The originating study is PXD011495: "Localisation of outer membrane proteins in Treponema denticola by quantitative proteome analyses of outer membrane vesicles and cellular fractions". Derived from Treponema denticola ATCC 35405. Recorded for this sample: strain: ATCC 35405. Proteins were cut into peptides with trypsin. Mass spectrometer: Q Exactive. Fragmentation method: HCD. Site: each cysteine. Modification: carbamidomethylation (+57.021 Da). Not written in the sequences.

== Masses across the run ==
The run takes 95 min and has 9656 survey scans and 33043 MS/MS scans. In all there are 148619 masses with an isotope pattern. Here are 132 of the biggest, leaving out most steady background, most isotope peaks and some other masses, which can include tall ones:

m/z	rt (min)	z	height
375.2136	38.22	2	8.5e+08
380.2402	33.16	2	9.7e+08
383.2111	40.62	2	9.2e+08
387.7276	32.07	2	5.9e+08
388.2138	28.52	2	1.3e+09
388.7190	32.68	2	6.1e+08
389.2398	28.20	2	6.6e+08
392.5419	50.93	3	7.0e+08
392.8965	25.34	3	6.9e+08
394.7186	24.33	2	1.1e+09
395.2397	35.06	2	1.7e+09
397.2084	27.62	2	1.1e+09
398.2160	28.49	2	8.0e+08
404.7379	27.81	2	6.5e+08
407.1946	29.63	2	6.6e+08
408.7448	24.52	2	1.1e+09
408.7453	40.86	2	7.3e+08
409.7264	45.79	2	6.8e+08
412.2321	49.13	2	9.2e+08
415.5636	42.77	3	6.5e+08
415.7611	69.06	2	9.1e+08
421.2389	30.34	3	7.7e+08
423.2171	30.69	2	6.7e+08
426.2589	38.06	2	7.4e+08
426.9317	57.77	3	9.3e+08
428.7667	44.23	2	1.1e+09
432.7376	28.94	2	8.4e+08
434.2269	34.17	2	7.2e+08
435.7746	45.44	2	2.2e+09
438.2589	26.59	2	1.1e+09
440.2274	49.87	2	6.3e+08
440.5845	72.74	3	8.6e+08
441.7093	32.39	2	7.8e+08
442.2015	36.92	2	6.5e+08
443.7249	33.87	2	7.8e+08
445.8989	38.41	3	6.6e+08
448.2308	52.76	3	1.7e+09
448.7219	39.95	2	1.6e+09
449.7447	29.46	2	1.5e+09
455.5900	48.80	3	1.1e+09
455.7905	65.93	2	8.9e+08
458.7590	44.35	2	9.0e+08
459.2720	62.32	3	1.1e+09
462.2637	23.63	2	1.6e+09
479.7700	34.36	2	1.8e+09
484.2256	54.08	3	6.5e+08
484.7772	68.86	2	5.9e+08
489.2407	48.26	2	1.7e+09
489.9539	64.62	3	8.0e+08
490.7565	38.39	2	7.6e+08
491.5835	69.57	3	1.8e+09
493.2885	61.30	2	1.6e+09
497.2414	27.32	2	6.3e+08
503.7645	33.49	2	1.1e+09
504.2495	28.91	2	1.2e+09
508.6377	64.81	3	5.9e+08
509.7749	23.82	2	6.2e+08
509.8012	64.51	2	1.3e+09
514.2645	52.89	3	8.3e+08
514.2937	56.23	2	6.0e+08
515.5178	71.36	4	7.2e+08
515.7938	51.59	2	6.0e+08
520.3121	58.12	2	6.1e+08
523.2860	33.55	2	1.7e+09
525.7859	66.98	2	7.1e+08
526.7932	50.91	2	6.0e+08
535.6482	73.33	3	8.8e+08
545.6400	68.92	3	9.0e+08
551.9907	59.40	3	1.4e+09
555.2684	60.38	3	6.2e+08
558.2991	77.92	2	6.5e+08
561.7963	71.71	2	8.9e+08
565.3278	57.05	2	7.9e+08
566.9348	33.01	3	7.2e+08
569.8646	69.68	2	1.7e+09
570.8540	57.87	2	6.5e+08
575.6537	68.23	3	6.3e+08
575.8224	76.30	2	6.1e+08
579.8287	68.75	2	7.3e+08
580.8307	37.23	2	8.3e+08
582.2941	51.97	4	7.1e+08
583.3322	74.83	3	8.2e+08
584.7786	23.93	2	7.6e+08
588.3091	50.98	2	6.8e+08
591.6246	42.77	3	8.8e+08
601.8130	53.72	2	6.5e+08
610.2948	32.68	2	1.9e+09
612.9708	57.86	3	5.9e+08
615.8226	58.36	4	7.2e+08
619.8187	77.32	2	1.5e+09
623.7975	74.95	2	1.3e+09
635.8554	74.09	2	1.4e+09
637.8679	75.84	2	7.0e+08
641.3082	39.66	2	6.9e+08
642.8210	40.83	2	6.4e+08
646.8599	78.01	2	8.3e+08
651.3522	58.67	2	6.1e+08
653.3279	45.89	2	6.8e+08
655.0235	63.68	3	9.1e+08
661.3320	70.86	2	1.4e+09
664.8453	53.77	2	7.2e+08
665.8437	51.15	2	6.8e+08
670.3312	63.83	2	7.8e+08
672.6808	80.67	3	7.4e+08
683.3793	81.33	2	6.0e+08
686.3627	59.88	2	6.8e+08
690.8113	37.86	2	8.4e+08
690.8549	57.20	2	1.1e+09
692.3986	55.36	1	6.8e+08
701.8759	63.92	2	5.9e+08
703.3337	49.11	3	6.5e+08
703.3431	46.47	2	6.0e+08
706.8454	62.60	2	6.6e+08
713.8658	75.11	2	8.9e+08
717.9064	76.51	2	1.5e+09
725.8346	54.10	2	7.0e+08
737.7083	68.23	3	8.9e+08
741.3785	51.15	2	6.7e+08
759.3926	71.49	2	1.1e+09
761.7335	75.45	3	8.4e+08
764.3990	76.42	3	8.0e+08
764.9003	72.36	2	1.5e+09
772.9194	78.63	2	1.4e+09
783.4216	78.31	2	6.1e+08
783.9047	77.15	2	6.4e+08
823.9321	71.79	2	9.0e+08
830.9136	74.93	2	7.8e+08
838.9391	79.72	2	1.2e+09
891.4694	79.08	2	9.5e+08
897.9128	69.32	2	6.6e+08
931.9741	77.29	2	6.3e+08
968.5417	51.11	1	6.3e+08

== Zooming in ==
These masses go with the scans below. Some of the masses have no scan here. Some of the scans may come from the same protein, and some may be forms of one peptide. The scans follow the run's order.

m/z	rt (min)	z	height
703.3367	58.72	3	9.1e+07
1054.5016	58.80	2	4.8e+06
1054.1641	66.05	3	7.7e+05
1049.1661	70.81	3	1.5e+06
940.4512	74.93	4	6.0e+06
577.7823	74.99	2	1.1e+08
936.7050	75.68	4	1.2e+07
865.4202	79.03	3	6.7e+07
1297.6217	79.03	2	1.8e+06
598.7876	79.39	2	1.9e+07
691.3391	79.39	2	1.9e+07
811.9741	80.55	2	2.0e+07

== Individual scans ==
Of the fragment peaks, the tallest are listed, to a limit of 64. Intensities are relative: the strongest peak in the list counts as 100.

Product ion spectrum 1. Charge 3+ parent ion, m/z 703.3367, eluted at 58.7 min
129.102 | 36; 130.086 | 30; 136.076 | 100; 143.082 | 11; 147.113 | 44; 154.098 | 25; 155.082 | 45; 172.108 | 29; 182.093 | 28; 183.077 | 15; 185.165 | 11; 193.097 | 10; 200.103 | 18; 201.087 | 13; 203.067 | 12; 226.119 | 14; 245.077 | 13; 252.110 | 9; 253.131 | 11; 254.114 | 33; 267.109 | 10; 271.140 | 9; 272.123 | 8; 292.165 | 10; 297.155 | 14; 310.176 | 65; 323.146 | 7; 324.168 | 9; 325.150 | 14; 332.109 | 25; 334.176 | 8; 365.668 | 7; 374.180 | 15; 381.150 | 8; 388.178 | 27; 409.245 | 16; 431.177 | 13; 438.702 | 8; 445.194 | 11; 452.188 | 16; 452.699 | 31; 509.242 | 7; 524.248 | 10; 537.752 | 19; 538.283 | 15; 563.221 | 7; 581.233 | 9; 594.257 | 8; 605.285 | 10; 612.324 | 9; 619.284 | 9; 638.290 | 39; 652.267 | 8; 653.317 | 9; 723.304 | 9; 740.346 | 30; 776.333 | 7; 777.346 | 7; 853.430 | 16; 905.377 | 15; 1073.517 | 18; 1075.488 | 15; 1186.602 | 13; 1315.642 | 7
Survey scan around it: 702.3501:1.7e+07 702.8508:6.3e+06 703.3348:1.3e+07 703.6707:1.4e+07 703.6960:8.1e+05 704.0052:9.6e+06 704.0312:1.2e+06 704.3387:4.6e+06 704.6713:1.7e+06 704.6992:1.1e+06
Labelled peaks: y1-H2O at 129.102, y1-NH3 at 130.086, imm Y at 136.076, int. AA at 143.082, y1 at 147.113, a2 at 172.108, b2-H2O at 182.093, b2-NH3 at 183.077, b2 at 200.103, int. AE at 201.087, int. SD at 203.067, int. DE at 245.077, int. NH at 252.110, b3-H2O at 253.131, b3-NH3 at 254.114, int. HE at 267.109, b3 at 271.140, int. AAE at 272.123, y2-H2O at 292.165, y2 at 310.176, int. ANH at 323.146, b4-H2O at 324.168, b4-NH3 at 325.150, int. SDE at 332.109, int. LGY at 334.176, int. NHE at 381.150, b8-H2O++ at 388.178, y3 at 409.245, int. SDEV at 431.177, int. LSDE at 445.194, int. EANH at 452.188, b9-H2O++ at 452.699, b10-H2O++ at 509.242, b6-H2O at 524.248, b11-H2O++ at 537.752, y4 at 538.283, b12-H2O++ at 619.284, b7-H2O at 638.290, y5 at 653.317, y6 at 740.346, b8-NH3 at 776.333, b15-NH3++ at 777.346, y7 at 853.430, b9-NH3 at 905.377, y9 at 1073.517, b11-NH3 at 1075.488, y10 at 1186.602, y11 at 1315.642
Putative peptide: QAAAEANHELGYLSDEVYK, probability 99%

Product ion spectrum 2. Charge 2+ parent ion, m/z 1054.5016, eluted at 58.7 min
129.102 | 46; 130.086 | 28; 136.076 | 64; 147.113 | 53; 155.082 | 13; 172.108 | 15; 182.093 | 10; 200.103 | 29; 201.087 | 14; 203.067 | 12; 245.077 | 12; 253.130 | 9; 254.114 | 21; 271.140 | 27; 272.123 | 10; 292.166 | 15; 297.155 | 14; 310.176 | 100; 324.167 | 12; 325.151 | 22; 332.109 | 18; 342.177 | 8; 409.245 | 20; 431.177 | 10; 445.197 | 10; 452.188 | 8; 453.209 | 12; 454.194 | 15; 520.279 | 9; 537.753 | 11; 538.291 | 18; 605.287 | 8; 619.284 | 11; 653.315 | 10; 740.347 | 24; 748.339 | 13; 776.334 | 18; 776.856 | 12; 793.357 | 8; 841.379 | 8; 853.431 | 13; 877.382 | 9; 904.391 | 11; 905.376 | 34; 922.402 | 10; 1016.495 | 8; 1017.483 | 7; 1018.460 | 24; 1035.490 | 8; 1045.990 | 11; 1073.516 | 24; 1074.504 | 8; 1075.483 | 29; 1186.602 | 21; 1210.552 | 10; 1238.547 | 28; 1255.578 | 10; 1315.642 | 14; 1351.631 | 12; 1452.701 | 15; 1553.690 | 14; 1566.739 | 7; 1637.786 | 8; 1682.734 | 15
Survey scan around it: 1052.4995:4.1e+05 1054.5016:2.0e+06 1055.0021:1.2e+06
The same neutral mass as scan 1, in a different charge state and at about the same time. The peaks in common include that scan's y3, y4, y5, y6, y7, y9, y10 and y11.
Labelled peaks: y1-H2O at 129.102, y1-NH3 at 130.086, imm Y at 136.076, y1 at 147.113, a2 at 172.108, b2-H2O at 182.093, b2 at 200.103, int. AE at 201.087, int. SD at 203.067, int. DE at 245.077, b3-H2O at 253.130, b3-NH3 at 254.114, b3 at 271.140, int. AAE at 272.123, y2-H2O at 292.166, y2 at 310.176, b4-H2O at 324.167, b4-NH3 at 325.151, int. SDE at 332.109, b4 at 342.177, y3 at 409.245, int. SDEV at 431.177, int. EANH at 452.188, b5-H2O at 453.209, b5-NH3 at 454.194, y4-H2O at 520.279, b11-H2O++ at 537.753, y4 at 538.291, b12-H2O++ at 619.284, y5 at 653.315, y6 at 740.347, b8-NH3 at 776.334, b15-H2O++ at 776.856, b8 at 793.357, b16-H2O++ at 841.379, y7 at 853.431, b9-H2O at 904.391, b9-NH3 at 905.376, b9 at 922.402, y8 at 1016.495, b10-H2O at 1017.483, b10-NH3 at 1018.460, b10 at 1035.490, p-NH3++ at 1045.990, y9 at 1073.516, b11-H2O at 1074.504, b11-NH3 at 1075.483, y10 at 1186.602, b12-NH3 at 1238.547, b12 at 1255.578, y11 at 1315.642, b13-NH3 at 1351.631, y12 at 1452.701, b15-NH3 at 1553.690, y13 at 1566.739, y14 at 1637.786, b16-NH3 at 1682.734
Putative peptide: QAAAEANHELGYLSDEVYK, probability 99%

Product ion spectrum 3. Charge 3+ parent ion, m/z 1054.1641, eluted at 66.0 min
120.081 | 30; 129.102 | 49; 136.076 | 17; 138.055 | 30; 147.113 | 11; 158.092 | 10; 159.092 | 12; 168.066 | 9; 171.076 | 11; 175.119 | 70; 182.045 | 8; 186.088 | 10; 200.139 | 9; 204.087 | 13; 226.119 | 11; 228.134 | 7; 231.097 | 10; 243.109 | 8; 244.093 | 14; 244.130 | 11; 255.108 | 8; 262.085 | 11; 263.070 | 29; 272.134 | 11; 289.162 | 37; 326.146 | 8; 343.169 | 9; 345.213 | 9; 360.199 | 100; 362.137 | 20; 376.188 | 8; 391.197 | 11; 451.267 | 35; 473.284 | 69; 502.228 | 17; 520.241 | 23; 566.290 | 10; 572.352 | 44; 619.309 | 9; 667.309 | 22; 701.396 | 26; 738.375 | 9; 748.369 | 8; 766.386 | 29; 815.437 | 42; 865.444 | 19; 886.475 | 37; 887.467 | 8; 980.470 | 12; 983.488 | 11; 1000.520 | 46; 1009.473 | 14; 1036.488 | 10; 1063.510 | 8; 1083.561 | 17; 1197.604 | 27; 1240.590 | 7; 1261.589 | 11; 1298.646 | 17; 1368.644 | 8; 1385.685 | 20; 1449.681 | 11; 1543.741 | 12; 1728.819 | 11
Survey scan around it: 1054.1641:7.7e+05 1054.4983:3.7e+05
Labelled peaks: imm F at 120.081, y1-NH3 at 158.092, y1 at 175.119, int. QG at 186.088, int. QGG at 243.109, int. NE at 244.093, int. DK at 244.130, int. NM[+15.9949] at 262.085, int. DM[+15.9949] at 263.070, y2-NH3 at 272.134, y2 at 289.162, y3-NH3 at 343.169, y3 at 360.199, int. VDM[+15.9949] at 362.137, int. EFV at 376.188, b3 at 391.197, y4 at 473.284, b4-H2O at 502.228, b4 at 520.241, y5 at 572.352, b5 at 667.309, y6 at 701.396, b6-H2O at 748.369, b6 at 766.386, y7 at 815.437, b7 at 865.444, y8 at 886.475, b8 at 980.470, y9-NH3 at 983.488, y9 at 1000.520, b9-CH4SO at 1063.510, y10-CH4SO at 1083.561, y11-CH4SO at 1197.604, b10 at 1240.590, y11 at 1261.589, y12-CH4SO at 1298.646, b11 at 1368.644, y13-CH4SO at 1385.685, y13 at 1449.681, y15-CH4SO at 1543.741, y18-CH4SO at 1728.819
Putative peptide: FDKEFVVDM[+15.9949]IQGGAGTSTNM[+15.9949]NANEVIANR, probability 99%

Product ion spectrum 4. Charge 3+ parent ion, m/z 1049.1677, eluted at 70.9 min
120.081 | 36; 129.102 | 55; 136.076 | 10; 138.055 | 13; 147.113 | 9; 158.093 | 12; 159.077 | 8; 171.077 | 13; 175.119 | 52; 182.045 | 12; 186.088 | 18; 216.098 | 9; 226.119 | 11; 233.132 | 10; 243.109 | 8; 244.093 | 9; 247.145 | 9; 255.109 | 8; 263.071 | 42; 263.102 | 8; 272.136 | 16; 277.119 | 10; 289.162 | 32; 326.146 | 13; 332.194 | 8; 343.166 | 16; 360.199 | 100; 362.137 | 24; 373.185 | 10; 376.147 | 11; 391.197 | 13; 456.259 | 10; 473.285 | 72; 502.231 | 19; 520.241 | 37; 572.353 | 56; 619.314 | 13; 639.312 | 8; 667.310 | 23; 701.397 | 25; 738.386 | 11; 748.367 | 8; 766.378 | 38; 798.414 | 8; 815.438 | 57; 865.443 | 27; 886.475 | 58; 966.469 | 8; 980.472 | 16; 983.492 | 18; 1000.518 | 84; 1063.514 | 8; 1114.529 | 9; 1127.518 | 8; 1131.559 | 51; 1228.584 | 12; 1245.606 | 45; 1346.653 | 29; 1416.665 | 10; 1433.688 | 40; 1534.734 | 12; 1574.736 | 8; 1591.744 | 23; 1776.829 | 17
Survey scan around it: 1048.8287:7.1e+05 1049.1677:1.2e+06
Labelled peaks: imm F at 120.081, y1-NH3 at 158.093, int. GT at 159.077, y1 at 175.119, int. QG at 186.088, int. TN at 216.098, int. QGG at 243.109, int. NE at 244.093, int. FV at 247.145, int. DM[+15.9949] at 263.071, b2 at 263.102, y2-NH3 at 272.136, int. EF at 277.119, y2 at 289.162, y3 at 360.199, int. VDM[+15.9949] at 362.137, b3-H2O at 373.185, b3 at 391.197, y4-NH3 at 456.259, y4 at 473.285, b4-H2O at 502.231, b4 at 520.241, y5 at 572.353, a5 at 639.312, b5 at 667.310, y6 at 701.397, a6 at 738.386, b6-H2O at 748.367, b6 at 766.378, y7-NH3 at 798.414, y7 at 815.438, b7 at 865.443, y8 at 886.475, b8 at 980.472, y9-NH3 at 983.492, y9 at 1000.518, b9-CH4SO at 1063.514, y10-NH3 at 1114.529, b9 at 1127.518, y10 at 1131.559, y11-NH3 at 1228.584, y11 at 1245.606, y12 at 1346.653, y13-NH3 at 1416.665, y13 at 1433.688, y14 at 1534.734, y15-NH3 at 1574.736, y15 at 1591.744, y18 at 1776.829
Putative peptide: FDKEFVVDM[+15.9949]IQGGAGTSTNMNANEVIANR via the M+1 peak, probability 99%

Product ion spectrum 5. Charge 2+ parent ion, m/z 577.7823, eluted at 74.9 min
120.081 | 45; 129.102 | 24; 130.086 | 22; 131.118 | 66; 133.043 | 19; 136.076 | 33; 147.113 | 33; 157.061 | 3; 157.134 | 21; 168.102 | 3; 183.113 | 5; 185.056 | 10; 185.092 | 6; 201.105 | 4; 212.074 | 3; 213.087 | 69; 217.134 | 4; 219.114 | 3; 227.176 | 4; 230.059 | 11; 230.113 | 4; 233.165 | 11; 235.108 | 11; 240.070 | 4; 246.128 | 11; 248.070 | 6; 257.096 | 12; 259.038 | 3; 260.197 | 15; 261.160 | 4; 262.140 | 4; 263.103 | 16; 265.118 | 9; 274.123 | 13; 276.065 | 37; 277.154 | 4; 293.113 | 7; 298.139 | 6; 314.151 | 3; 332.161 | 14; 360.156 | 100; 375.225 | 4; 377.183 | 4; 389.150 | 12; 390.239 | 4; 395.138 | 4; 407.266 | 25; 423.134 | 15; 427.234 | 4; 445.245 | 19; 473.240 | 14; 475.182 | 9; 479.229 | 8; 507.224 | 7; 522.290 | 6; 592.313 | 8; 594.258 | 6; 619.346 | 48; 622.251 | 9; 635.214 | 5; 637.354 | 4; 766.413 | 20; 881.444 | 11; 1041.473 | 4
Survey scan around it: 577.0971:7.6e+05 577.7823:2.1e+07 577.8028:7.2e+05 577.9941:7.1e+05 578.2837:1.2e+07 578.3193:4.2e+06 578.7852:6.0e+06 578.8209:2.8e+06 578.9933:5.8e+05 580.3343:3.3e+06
Labelled peaks: imm F at 120.081, y1-H2O at 129.102, y1-NH3 at 130.086, imm C(cam) at 133.043, y1 at 147.113, a2 at 246.128, y2 at 260.197, b2 at 274.123, int. DFP at 360.156, b3 at 389.150, y3-NH3 at 390.239, y3 at 407.266, int. CDF at 423.134, int. PDFI at 473.240, int. DFPD at 475.182, int. FPDF at 507.224, y4 at 522.290, y5 at 619.346, y6 at 766.413, y7 at 881.444, y8 at 1041.473
Putative peptide: LCDFPDFIK, probability 99%

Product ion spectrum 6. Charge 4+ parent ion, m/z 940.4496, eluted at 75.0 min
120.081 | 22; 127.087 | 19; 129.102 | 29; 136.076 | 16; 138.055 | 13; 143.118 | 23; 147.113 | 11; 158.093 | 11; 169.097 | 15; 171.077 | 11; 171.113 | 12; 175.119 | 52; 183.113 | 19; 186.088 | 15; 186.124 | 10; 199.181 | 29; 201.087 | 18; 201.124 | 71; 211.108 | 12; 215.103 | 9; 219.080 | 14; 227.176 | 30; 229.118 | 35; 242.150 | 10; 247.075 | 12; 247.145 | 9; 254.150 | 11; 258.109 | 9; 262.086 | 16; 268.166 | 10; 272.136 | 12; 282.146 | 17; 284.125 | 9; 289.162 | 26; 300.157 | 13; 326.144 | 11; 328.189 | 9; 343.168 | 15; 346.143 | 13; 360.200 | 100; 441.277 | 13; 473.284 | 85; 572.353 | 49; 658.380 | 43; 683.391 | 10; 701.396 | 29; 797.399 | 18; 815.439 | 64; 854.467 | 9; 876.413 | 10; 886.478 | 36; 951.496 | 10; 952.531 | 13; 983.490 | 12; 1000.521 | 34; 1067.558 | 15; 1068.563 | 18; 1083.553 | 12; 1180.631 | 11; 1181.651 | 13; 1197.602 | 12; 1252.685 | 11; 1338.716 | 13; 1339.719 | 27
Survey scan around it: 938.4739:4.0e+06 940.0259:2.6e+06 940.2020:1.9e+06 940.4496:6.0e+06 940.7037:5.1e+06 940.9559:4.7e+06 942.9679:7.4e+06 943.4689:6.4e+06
Labelled peaks: imm F at 120.081, int. VA-CO at 143.118, y1-NH3 at 158.093, int. VA at 171.113, y1 at 175.119, int. QG at 186.088, int. GK at 186.124, int. AE at 201.087, a2 at 201.124, b2-H2O at 211.108, int. VD at 215.103, int. DM-CO at 219.080, b2 at 229.118, int. IQ at 242.150, int. DM at 247.075, int. FV at 247.145, int. AEG at 258.109, int. NM[+15.9949] at 262.086, y2-NH3 at 272.136, b3-H2O at 282.146, y2 at 289.162, b3 at 300.157, int. VDM at 346.143, y3 at 360.200, y4 at 473.284, y5 at 572.353, y6-H2O at 683.391, y6 at 701.396, b14++ at 797.399, y7 at 815.439, b8 at 876.413, y8 at 886.478, b17++ at 983.490, y9 at 1000.521, y10-CH4SO at 1083.553, y11-CH4SO at 1197.602
Putative peptide: EVAEGKFDKEFVVDMIQGGAGTSTNM[+15.9949]NANEVIANR via the M+1 peak, probability 40%; or EVAEGKFDKEFVVDMIQGGAGTSTN[+0.9840]M[+15.9949]NANEVIANR, probability 30%; or EVAEGKFDKEFVVDM[+15.9949]IQGGAGTSTNMNANEVIANR via the M+1 peak, probability 10%; or anything else, probability 20%

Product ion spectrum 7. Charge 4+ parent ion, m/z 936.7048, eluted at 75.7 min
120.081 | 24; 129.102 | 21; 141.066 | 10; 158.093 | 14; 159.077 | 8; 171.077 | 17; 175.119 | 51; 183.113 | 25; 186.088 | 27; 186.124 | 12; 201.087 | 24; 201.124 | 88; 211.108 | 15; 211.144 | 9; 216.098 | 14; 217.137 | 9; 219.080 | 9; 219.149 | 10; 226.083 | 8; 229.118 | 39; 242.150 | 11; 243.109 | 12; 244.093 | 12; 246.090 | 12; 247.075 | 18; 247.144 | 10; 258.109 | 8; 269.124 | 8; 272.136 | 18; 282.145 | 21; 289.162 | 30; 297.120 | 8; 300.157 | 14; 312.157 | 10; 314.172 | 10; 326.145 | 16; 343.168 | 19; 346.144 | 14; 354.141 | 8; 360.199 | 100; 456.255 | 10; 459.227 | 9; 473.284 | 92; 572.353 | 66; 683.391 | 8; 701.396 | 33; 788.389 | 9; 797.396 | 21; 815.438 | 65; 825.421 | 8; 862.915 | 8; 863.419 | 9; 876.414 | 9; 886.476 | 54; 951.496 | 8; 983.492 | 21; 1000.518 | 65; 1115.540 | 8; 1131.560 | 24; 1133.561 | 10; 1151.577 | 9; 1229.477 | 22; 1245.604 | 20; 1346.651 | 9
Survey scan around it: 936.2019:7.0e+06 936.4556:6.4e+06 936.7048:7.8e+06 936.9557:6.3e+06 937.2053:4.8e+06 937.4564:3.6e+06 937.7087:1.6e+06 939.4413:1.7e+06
Labelled peaks: imm F at 120.081, int. GT-H2O at 141.066, y1-NH3 at 158.093, int. GT at 159.077, y1 at 175.119, int. QG at 186.088, int. GK at 186.124, int. AE at 201.087, a2 at 201.124, b2-H2O at 211.108, int. TN at 216.098, int. DM-CO at 219.080, int. FV-CO at 219.149, int. NE-H2O at 226.083, b2 at 229.118, int. IQ at 242.150, int. QGG at 243.109, int. NE at 244.093, int. NM at 246.090, int. DM at 247.075, int. FV at 247.144, int. AEG at 258.109, y2-NH3 at 272.136, b3-H2O at 282.145, y2 at 289.162, b3 at 300.157, int. VVD at 314.172, int. VDM at 346.144, y3 at 360.199, y4-NH3 at 456.255, int. VDMI at 459.227, y4 at 473.284, y5 at 572.353, y6-H2O at 683.391, y6 at 701.396, b14-H2O++ at 788.389, b14++ at 797.396, y7 at 815.438, b15++ at 862.915, b15++ M+1 at 863.419, b8 at 876.414, y8 at 886.476, b17++ at 983.492, y9 at 1000.518, b10-H2O at 1115.540, y10 at 1131.560, y11 at 1245.604, y12 at 1346.651
Putative peptide: EVAEGKFDKEFVVDMIQGGAGTSTNMNANEVIANR via the M+2 peak, probability 98%

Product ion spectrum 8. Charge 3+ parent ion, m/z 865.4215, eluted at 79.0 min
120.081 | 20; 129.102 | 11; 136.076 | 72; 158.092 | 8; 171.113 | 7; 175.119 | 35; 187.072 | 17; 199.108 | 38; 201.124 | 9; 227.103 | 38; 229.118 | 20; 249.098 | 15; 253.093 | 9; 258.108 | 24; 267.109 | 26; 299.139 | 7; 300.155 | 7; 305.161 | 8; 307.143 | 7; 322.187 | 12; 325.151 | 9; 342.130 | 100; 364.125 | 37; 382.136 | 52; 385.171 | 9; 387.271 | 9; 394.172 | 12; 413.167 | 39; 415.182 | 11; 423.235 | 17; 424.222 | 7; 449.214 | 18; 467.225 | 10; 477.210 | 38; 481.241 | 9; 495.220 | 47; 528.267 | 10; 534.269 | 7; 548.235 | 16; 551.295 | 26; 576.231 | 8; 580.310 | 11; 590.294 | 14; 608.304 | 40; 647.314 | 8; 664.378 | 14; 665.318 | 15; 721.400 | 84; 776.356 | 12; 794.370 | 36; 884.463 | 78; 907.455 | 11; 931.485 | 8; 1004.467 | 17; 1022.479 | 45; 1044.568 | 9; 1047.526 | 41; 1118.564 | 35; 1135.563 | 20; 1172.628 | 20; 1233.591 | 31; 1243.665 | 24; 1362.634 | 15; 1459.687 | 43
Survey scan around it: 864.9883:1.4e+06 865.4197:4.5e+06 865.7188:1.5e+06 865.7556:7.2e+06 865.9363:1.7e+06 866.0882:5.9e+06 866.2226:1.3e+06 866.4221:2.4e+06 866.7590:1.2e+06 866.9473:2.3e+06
Labelled peaks: imm F at 120.081, imm Y at 136.076, y1-NH3 at 158.092, int. LG at 171.113, y1 at 175.119, int. GE at 187.072, int. PE-CO at 199.108, int. DL-CO at 201.124, int. PE at 227.103, int. DL at 229.118, b2-H2O at 249.098, int. HD at 253.093, b2 at 267.109, int. LGE at 300.155, y2-NH3 at 305.161, y2 at 322.187, int. PED at 342.130, b3-H2O at 364.125, b3 at 382.136, int. PEDA at 413.167, int. GELD at 415.182, y3 at 423.235, a4 at 467.225, b4-H2O at 477.210, b4 at 495.220, y4-NH3 at 534.269, y4 at 551.295, int. PEDAY at 576.231, a5 at 580.310, b5-H2O at 590.294, b5 at 608.304, b6-H2O at 647.314, y5 at 664.378, y6 at 721.400, b7-H2O at 776.356, b7 at 794.370, y7 at 884.463, b8 at 907.455, b9-H2O at 1004.467, b9 at 1022.479, y8 at 1047.526, y9 at 1118.564, b10 at 1135.563, y10 at 1233.591, y11 at 1362.634, y12 at 1459.687
Putative peptide: EHDLLGELDIPEDAYYGIQTFR, probability 99%

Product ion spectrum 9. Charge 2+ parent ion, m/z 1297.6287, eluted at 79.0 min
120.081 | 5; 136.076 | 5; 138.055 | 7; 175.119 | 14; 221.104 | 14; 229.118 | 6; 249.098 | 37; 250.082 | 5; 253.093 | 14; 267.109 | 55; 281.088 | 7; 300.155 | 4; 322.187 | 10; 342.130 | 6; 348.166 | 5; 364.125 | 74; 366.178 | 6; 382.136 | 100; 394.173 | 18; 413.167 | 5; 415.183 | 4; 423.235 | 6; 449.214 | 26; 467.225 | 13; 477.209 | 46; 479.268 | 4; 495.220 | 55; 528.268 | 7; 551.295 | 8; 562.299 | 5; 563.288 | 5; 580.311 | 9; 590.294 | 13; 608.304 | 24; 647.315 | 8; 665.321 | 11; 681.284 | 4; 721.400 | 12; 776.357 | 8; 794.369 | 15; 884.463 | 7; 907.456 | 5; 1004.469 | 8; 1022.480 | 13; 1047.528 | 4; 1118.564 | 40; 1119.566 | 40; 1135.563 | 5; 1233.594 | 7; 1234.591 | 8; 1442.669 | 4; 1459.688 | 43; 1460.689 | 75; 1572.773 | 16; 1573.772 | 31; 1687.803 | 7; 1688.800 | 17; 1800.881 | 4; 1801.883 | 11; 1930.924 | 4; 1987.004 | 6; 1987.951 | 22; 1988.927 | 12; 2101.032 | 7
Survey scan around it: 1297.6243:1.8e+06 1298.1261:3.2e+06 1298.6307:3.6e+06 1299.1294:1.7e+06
The same neutral mass as scan 8, at another charge and at about the same time. The peaks in common include that scan's y3, y4, y6, y7, y8, y9, y10 and y12.
Labelled peaks: imm F at 120.081, imm Y at 136.076, y1 at 175.119, int. DL at 229.118, b2-H2O at 249.098, int. HD at 253.093, b2 at 267.109, int. LGE at 300.155, y2 at 322.187, int. PED at 342.130, b3-H2O at 364.125, int. HDL at 366.178, b3 at 382.136, int. PEDA at 413.167, int. GELD at 415.183, y3 at 423.235, a4 at 467.225, b4-H2O at 477.209, b4 at 495.220, y4 at 551.295, a5 at 580.311, b5-H2O at 590.294, b5 at 608.304, b6-H2O at 647.315, b6 at 665.321, y6 at 721.400, b7-H2O at 776.357, b7 at 794.369, y7 at 884.463, b8 at 907.456, b9-H2O at 1004.469, b9 at 1022.480, y8 at 1047.528, y9 at 1118.564, y9 M+1 at 1119.566, b10 at 1135.563, y10 at 1233.594, y10 M+1 at 1234.591, y12-NH3 at 1442.669, y12 at 1459.688, y12 M+1 at 1460.689, y13 at 1572.773, y14 at 1687.803, y15 at 1800.881
Putative peptide: EHDLLGELDIPEDAYYGIQTFR, probability 99%

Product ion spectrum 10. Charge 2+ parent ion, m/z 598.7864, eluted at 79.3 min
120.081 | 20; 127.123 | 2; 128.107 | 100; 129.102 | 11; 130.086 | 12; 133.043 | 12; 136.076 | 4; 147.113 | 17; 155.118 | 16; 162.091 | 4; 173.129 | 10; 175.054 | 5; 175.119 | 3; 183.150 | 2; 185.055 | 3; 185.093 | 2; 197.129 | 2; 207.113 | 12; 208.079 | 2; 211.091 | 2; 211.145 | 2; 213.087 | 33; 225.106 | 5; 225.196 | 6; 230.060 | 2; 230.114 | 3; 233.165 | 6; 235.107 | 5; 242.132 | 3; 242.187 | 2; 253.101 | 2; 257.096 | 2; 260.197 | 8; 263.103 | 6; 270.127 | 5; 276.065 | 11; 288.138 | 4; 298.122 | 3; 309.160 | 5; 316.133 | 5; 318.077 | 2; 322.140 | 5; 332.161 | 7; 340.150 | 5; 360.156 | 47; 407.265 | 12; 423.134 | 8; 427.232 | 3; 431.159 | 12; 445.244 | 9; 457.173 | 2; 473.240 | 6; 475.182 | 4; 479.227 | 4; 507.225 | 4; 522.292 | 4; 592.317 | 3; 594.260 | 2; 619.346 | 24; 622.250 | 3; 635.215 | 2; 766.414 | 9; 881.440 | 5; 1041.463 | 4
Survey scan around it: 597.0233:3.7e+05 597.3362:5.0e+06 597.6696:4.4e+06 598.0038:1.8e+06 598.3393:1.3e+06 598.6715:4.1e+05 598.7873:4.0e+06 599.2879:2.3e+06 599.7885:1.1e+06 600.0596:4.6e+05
Compared with scan 5, the neutral mass is about 42.01 Da heavier. Shared peaks include that scan's y1, y2, y3, y4, y5, y6, y7 and y8. Shifted by that mass: that scan's b2 to 316.133, b3 to 431.159.
Labelled peaks: imm F at 120.081, a1 at 128.107, y1-H2O at 129.102, y1-NH3 at 130.086, imm C(cam) at 133.043, y1 at 147.113, int. PD-CO at 185.093, int. PD at 213.087, int. DF-CO at 235.107, y2-H2O at 242.187, y2 at 260.197, int. DF at 263.103, int. CD at 276.065, a2 at 288.138, b2-H2O at 298.122, b2 at 316.133, int. DFP at 360.156, y3 at 407.265, int. CDF at 423.134, b3 at 431.159, int. PDFI at 473.240, int. DFPD at 475.182, int. FPDF at 507.225, y4 at 522.292, y5 at 619.346, y6 at 766.414, y7 at 881.440, y8 at 1041.463
Putative peptide: [+42.0106]-LCDFPDFIK, probability 90%

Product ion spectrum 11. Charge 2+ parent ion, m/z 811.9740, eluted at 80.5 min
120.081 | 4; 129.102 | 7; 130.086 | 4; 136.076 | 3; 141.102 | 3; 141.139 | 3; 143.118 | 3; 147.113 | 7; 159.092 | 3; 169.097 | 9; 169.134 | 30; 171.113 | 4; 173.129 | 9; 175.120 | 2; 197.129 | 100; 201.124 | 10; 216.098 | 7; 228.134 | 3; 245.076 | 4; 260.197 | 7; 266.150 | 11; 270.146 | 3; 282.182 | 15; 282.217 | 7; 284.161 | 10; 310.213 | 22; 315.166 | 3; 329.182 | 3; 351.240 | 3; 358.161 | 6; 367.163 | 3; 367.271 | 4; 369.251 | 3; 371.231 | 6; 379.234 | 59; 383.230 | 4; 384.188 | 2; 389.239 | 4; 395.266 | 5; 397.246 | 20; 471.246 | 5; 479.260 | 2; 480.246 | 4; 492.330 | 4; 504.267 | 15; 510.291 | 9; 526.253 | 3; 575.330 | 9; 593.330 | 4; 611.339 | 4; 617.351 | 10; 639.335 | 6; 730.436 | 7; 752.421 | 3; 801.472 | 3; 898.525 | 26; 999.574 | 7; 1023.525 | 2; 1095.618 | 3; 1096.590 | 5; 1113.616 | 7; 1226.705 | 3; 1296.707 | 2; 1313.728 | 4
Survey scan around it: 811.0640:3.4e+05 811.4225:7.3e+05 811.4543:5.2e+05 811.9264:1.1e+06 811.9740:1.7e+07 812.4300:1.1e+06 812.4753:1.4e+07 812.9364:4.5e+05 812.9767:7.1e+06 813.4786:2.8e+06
Labelled peaks: y1-H2O at 129.102, y1-NH3 at 130.086, int. PA-CO at 141.102, int. GI-CO at 143.118, y1 at 147.113, int. PA at 169.097, a2 at 169.134, int. GI at 171.113, int. IS-CO at 173.129, b2 at 197.129, int. IS at 201.124, int. NT at 216.098, int. LN at 228.134, int. DE at 245.076, y2 at 260.197, int. TPA at 270.146, int. PAL at 282.182, a3 at 282.217, b3 at 310.213, int. SLN at 315.166, int. LNT at 329.182, int. IDE at 358.161, a4 at 369.251, y3-H2O at 371.231, b4-H2O at 379.234, int. TPAL at 383.230, int. NTPA at 384.188, y3 at 389.239, int. PALI at 395.266, b4 at 397.246, int. LIDE at 471.246, y4 at 504.267, int. PALID at 510.291, y5 at 617.351, int. PALIDE at 639.335, y6 at 730.436, y7 at 801.472, y8 at 898.525, y9 at 999.574, y10-NH3 at 1096.590, y10 at 1113.616, y11 at 1226.705, y12-NH3 at 1296.707, y12 at 1313.728
Putative peptide: [+26.0157]-LGISLNTPALIDELK, probability 90%

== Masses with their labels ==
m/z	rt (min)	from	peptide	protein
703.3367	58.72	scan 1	QAAAEANHELGYLSDEVYK	Aspartate ammonia-lyase, putative (Q73L72)
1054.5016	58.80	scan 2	QAAAEANHELGYLSDEVYK	Aspartate ammonia-lyase, putative (Q73L72)
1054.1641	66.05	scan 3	FDKEFVVDM[+15.9949]IQGGAGTSTNM[+15.9949]NANEVIANR	Aspartate ammonia-lyase, putative (Q73L72)
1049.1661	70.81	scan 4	FDKEFVVDM[+15.9949]IQGGAGTSTNMNANEVIANR via the M+1 peak	Aspartate ammonia-lyase, putative (Q73L72)
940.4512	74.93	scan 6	EVAEGKFDKEFVVDMIQGGAGTSTNM[+15.9949]NANEVIANR via the M+1 peak (modification uncertain)	Aspartate ammonia-lyase, putative (Q73L72)
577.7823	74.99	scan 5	LCDFPDFIK	Aspartate ammonia-lyase, putative (Q73L72)
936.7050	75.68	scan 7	EVAEGKFDKEFVVDMIQGGAGTSTNMNANEVIANR via the M+2 peak	Aspartate ammonia-lyase, putative (Q73L72)
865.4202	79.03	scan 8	EHDLLGELDIPEDAYYGIQTFR	Aspartate ammonia-lyase, putative (Q73L72)
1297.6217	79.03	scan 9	EHDLLGELDIPEDAYYGIQTFR	Aspartate ammonia-lyase, putative (Q73L72)
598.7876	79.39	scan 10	[+42.0106]-LCDFPDFIK	Aspartate ammonia-lyase, putative (Q73L72)
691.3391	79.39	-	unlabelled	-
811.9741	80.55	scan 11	[+26.0157]-LGISLNTPALIDELK	Aspartate ammonia-lyase, putative (Q73L72)

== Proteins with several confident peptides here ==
- Scans 1, 2, 3, 4, 5, 6, 7, 8, 9, 10 and 11: 6 peptides of Aspartate ammonia-lyase, putative (TDE_1993, Q73L72). These scans cover residues 4-25, 37-45, 52-70, 78-112 and 149-163 of its 463 residues.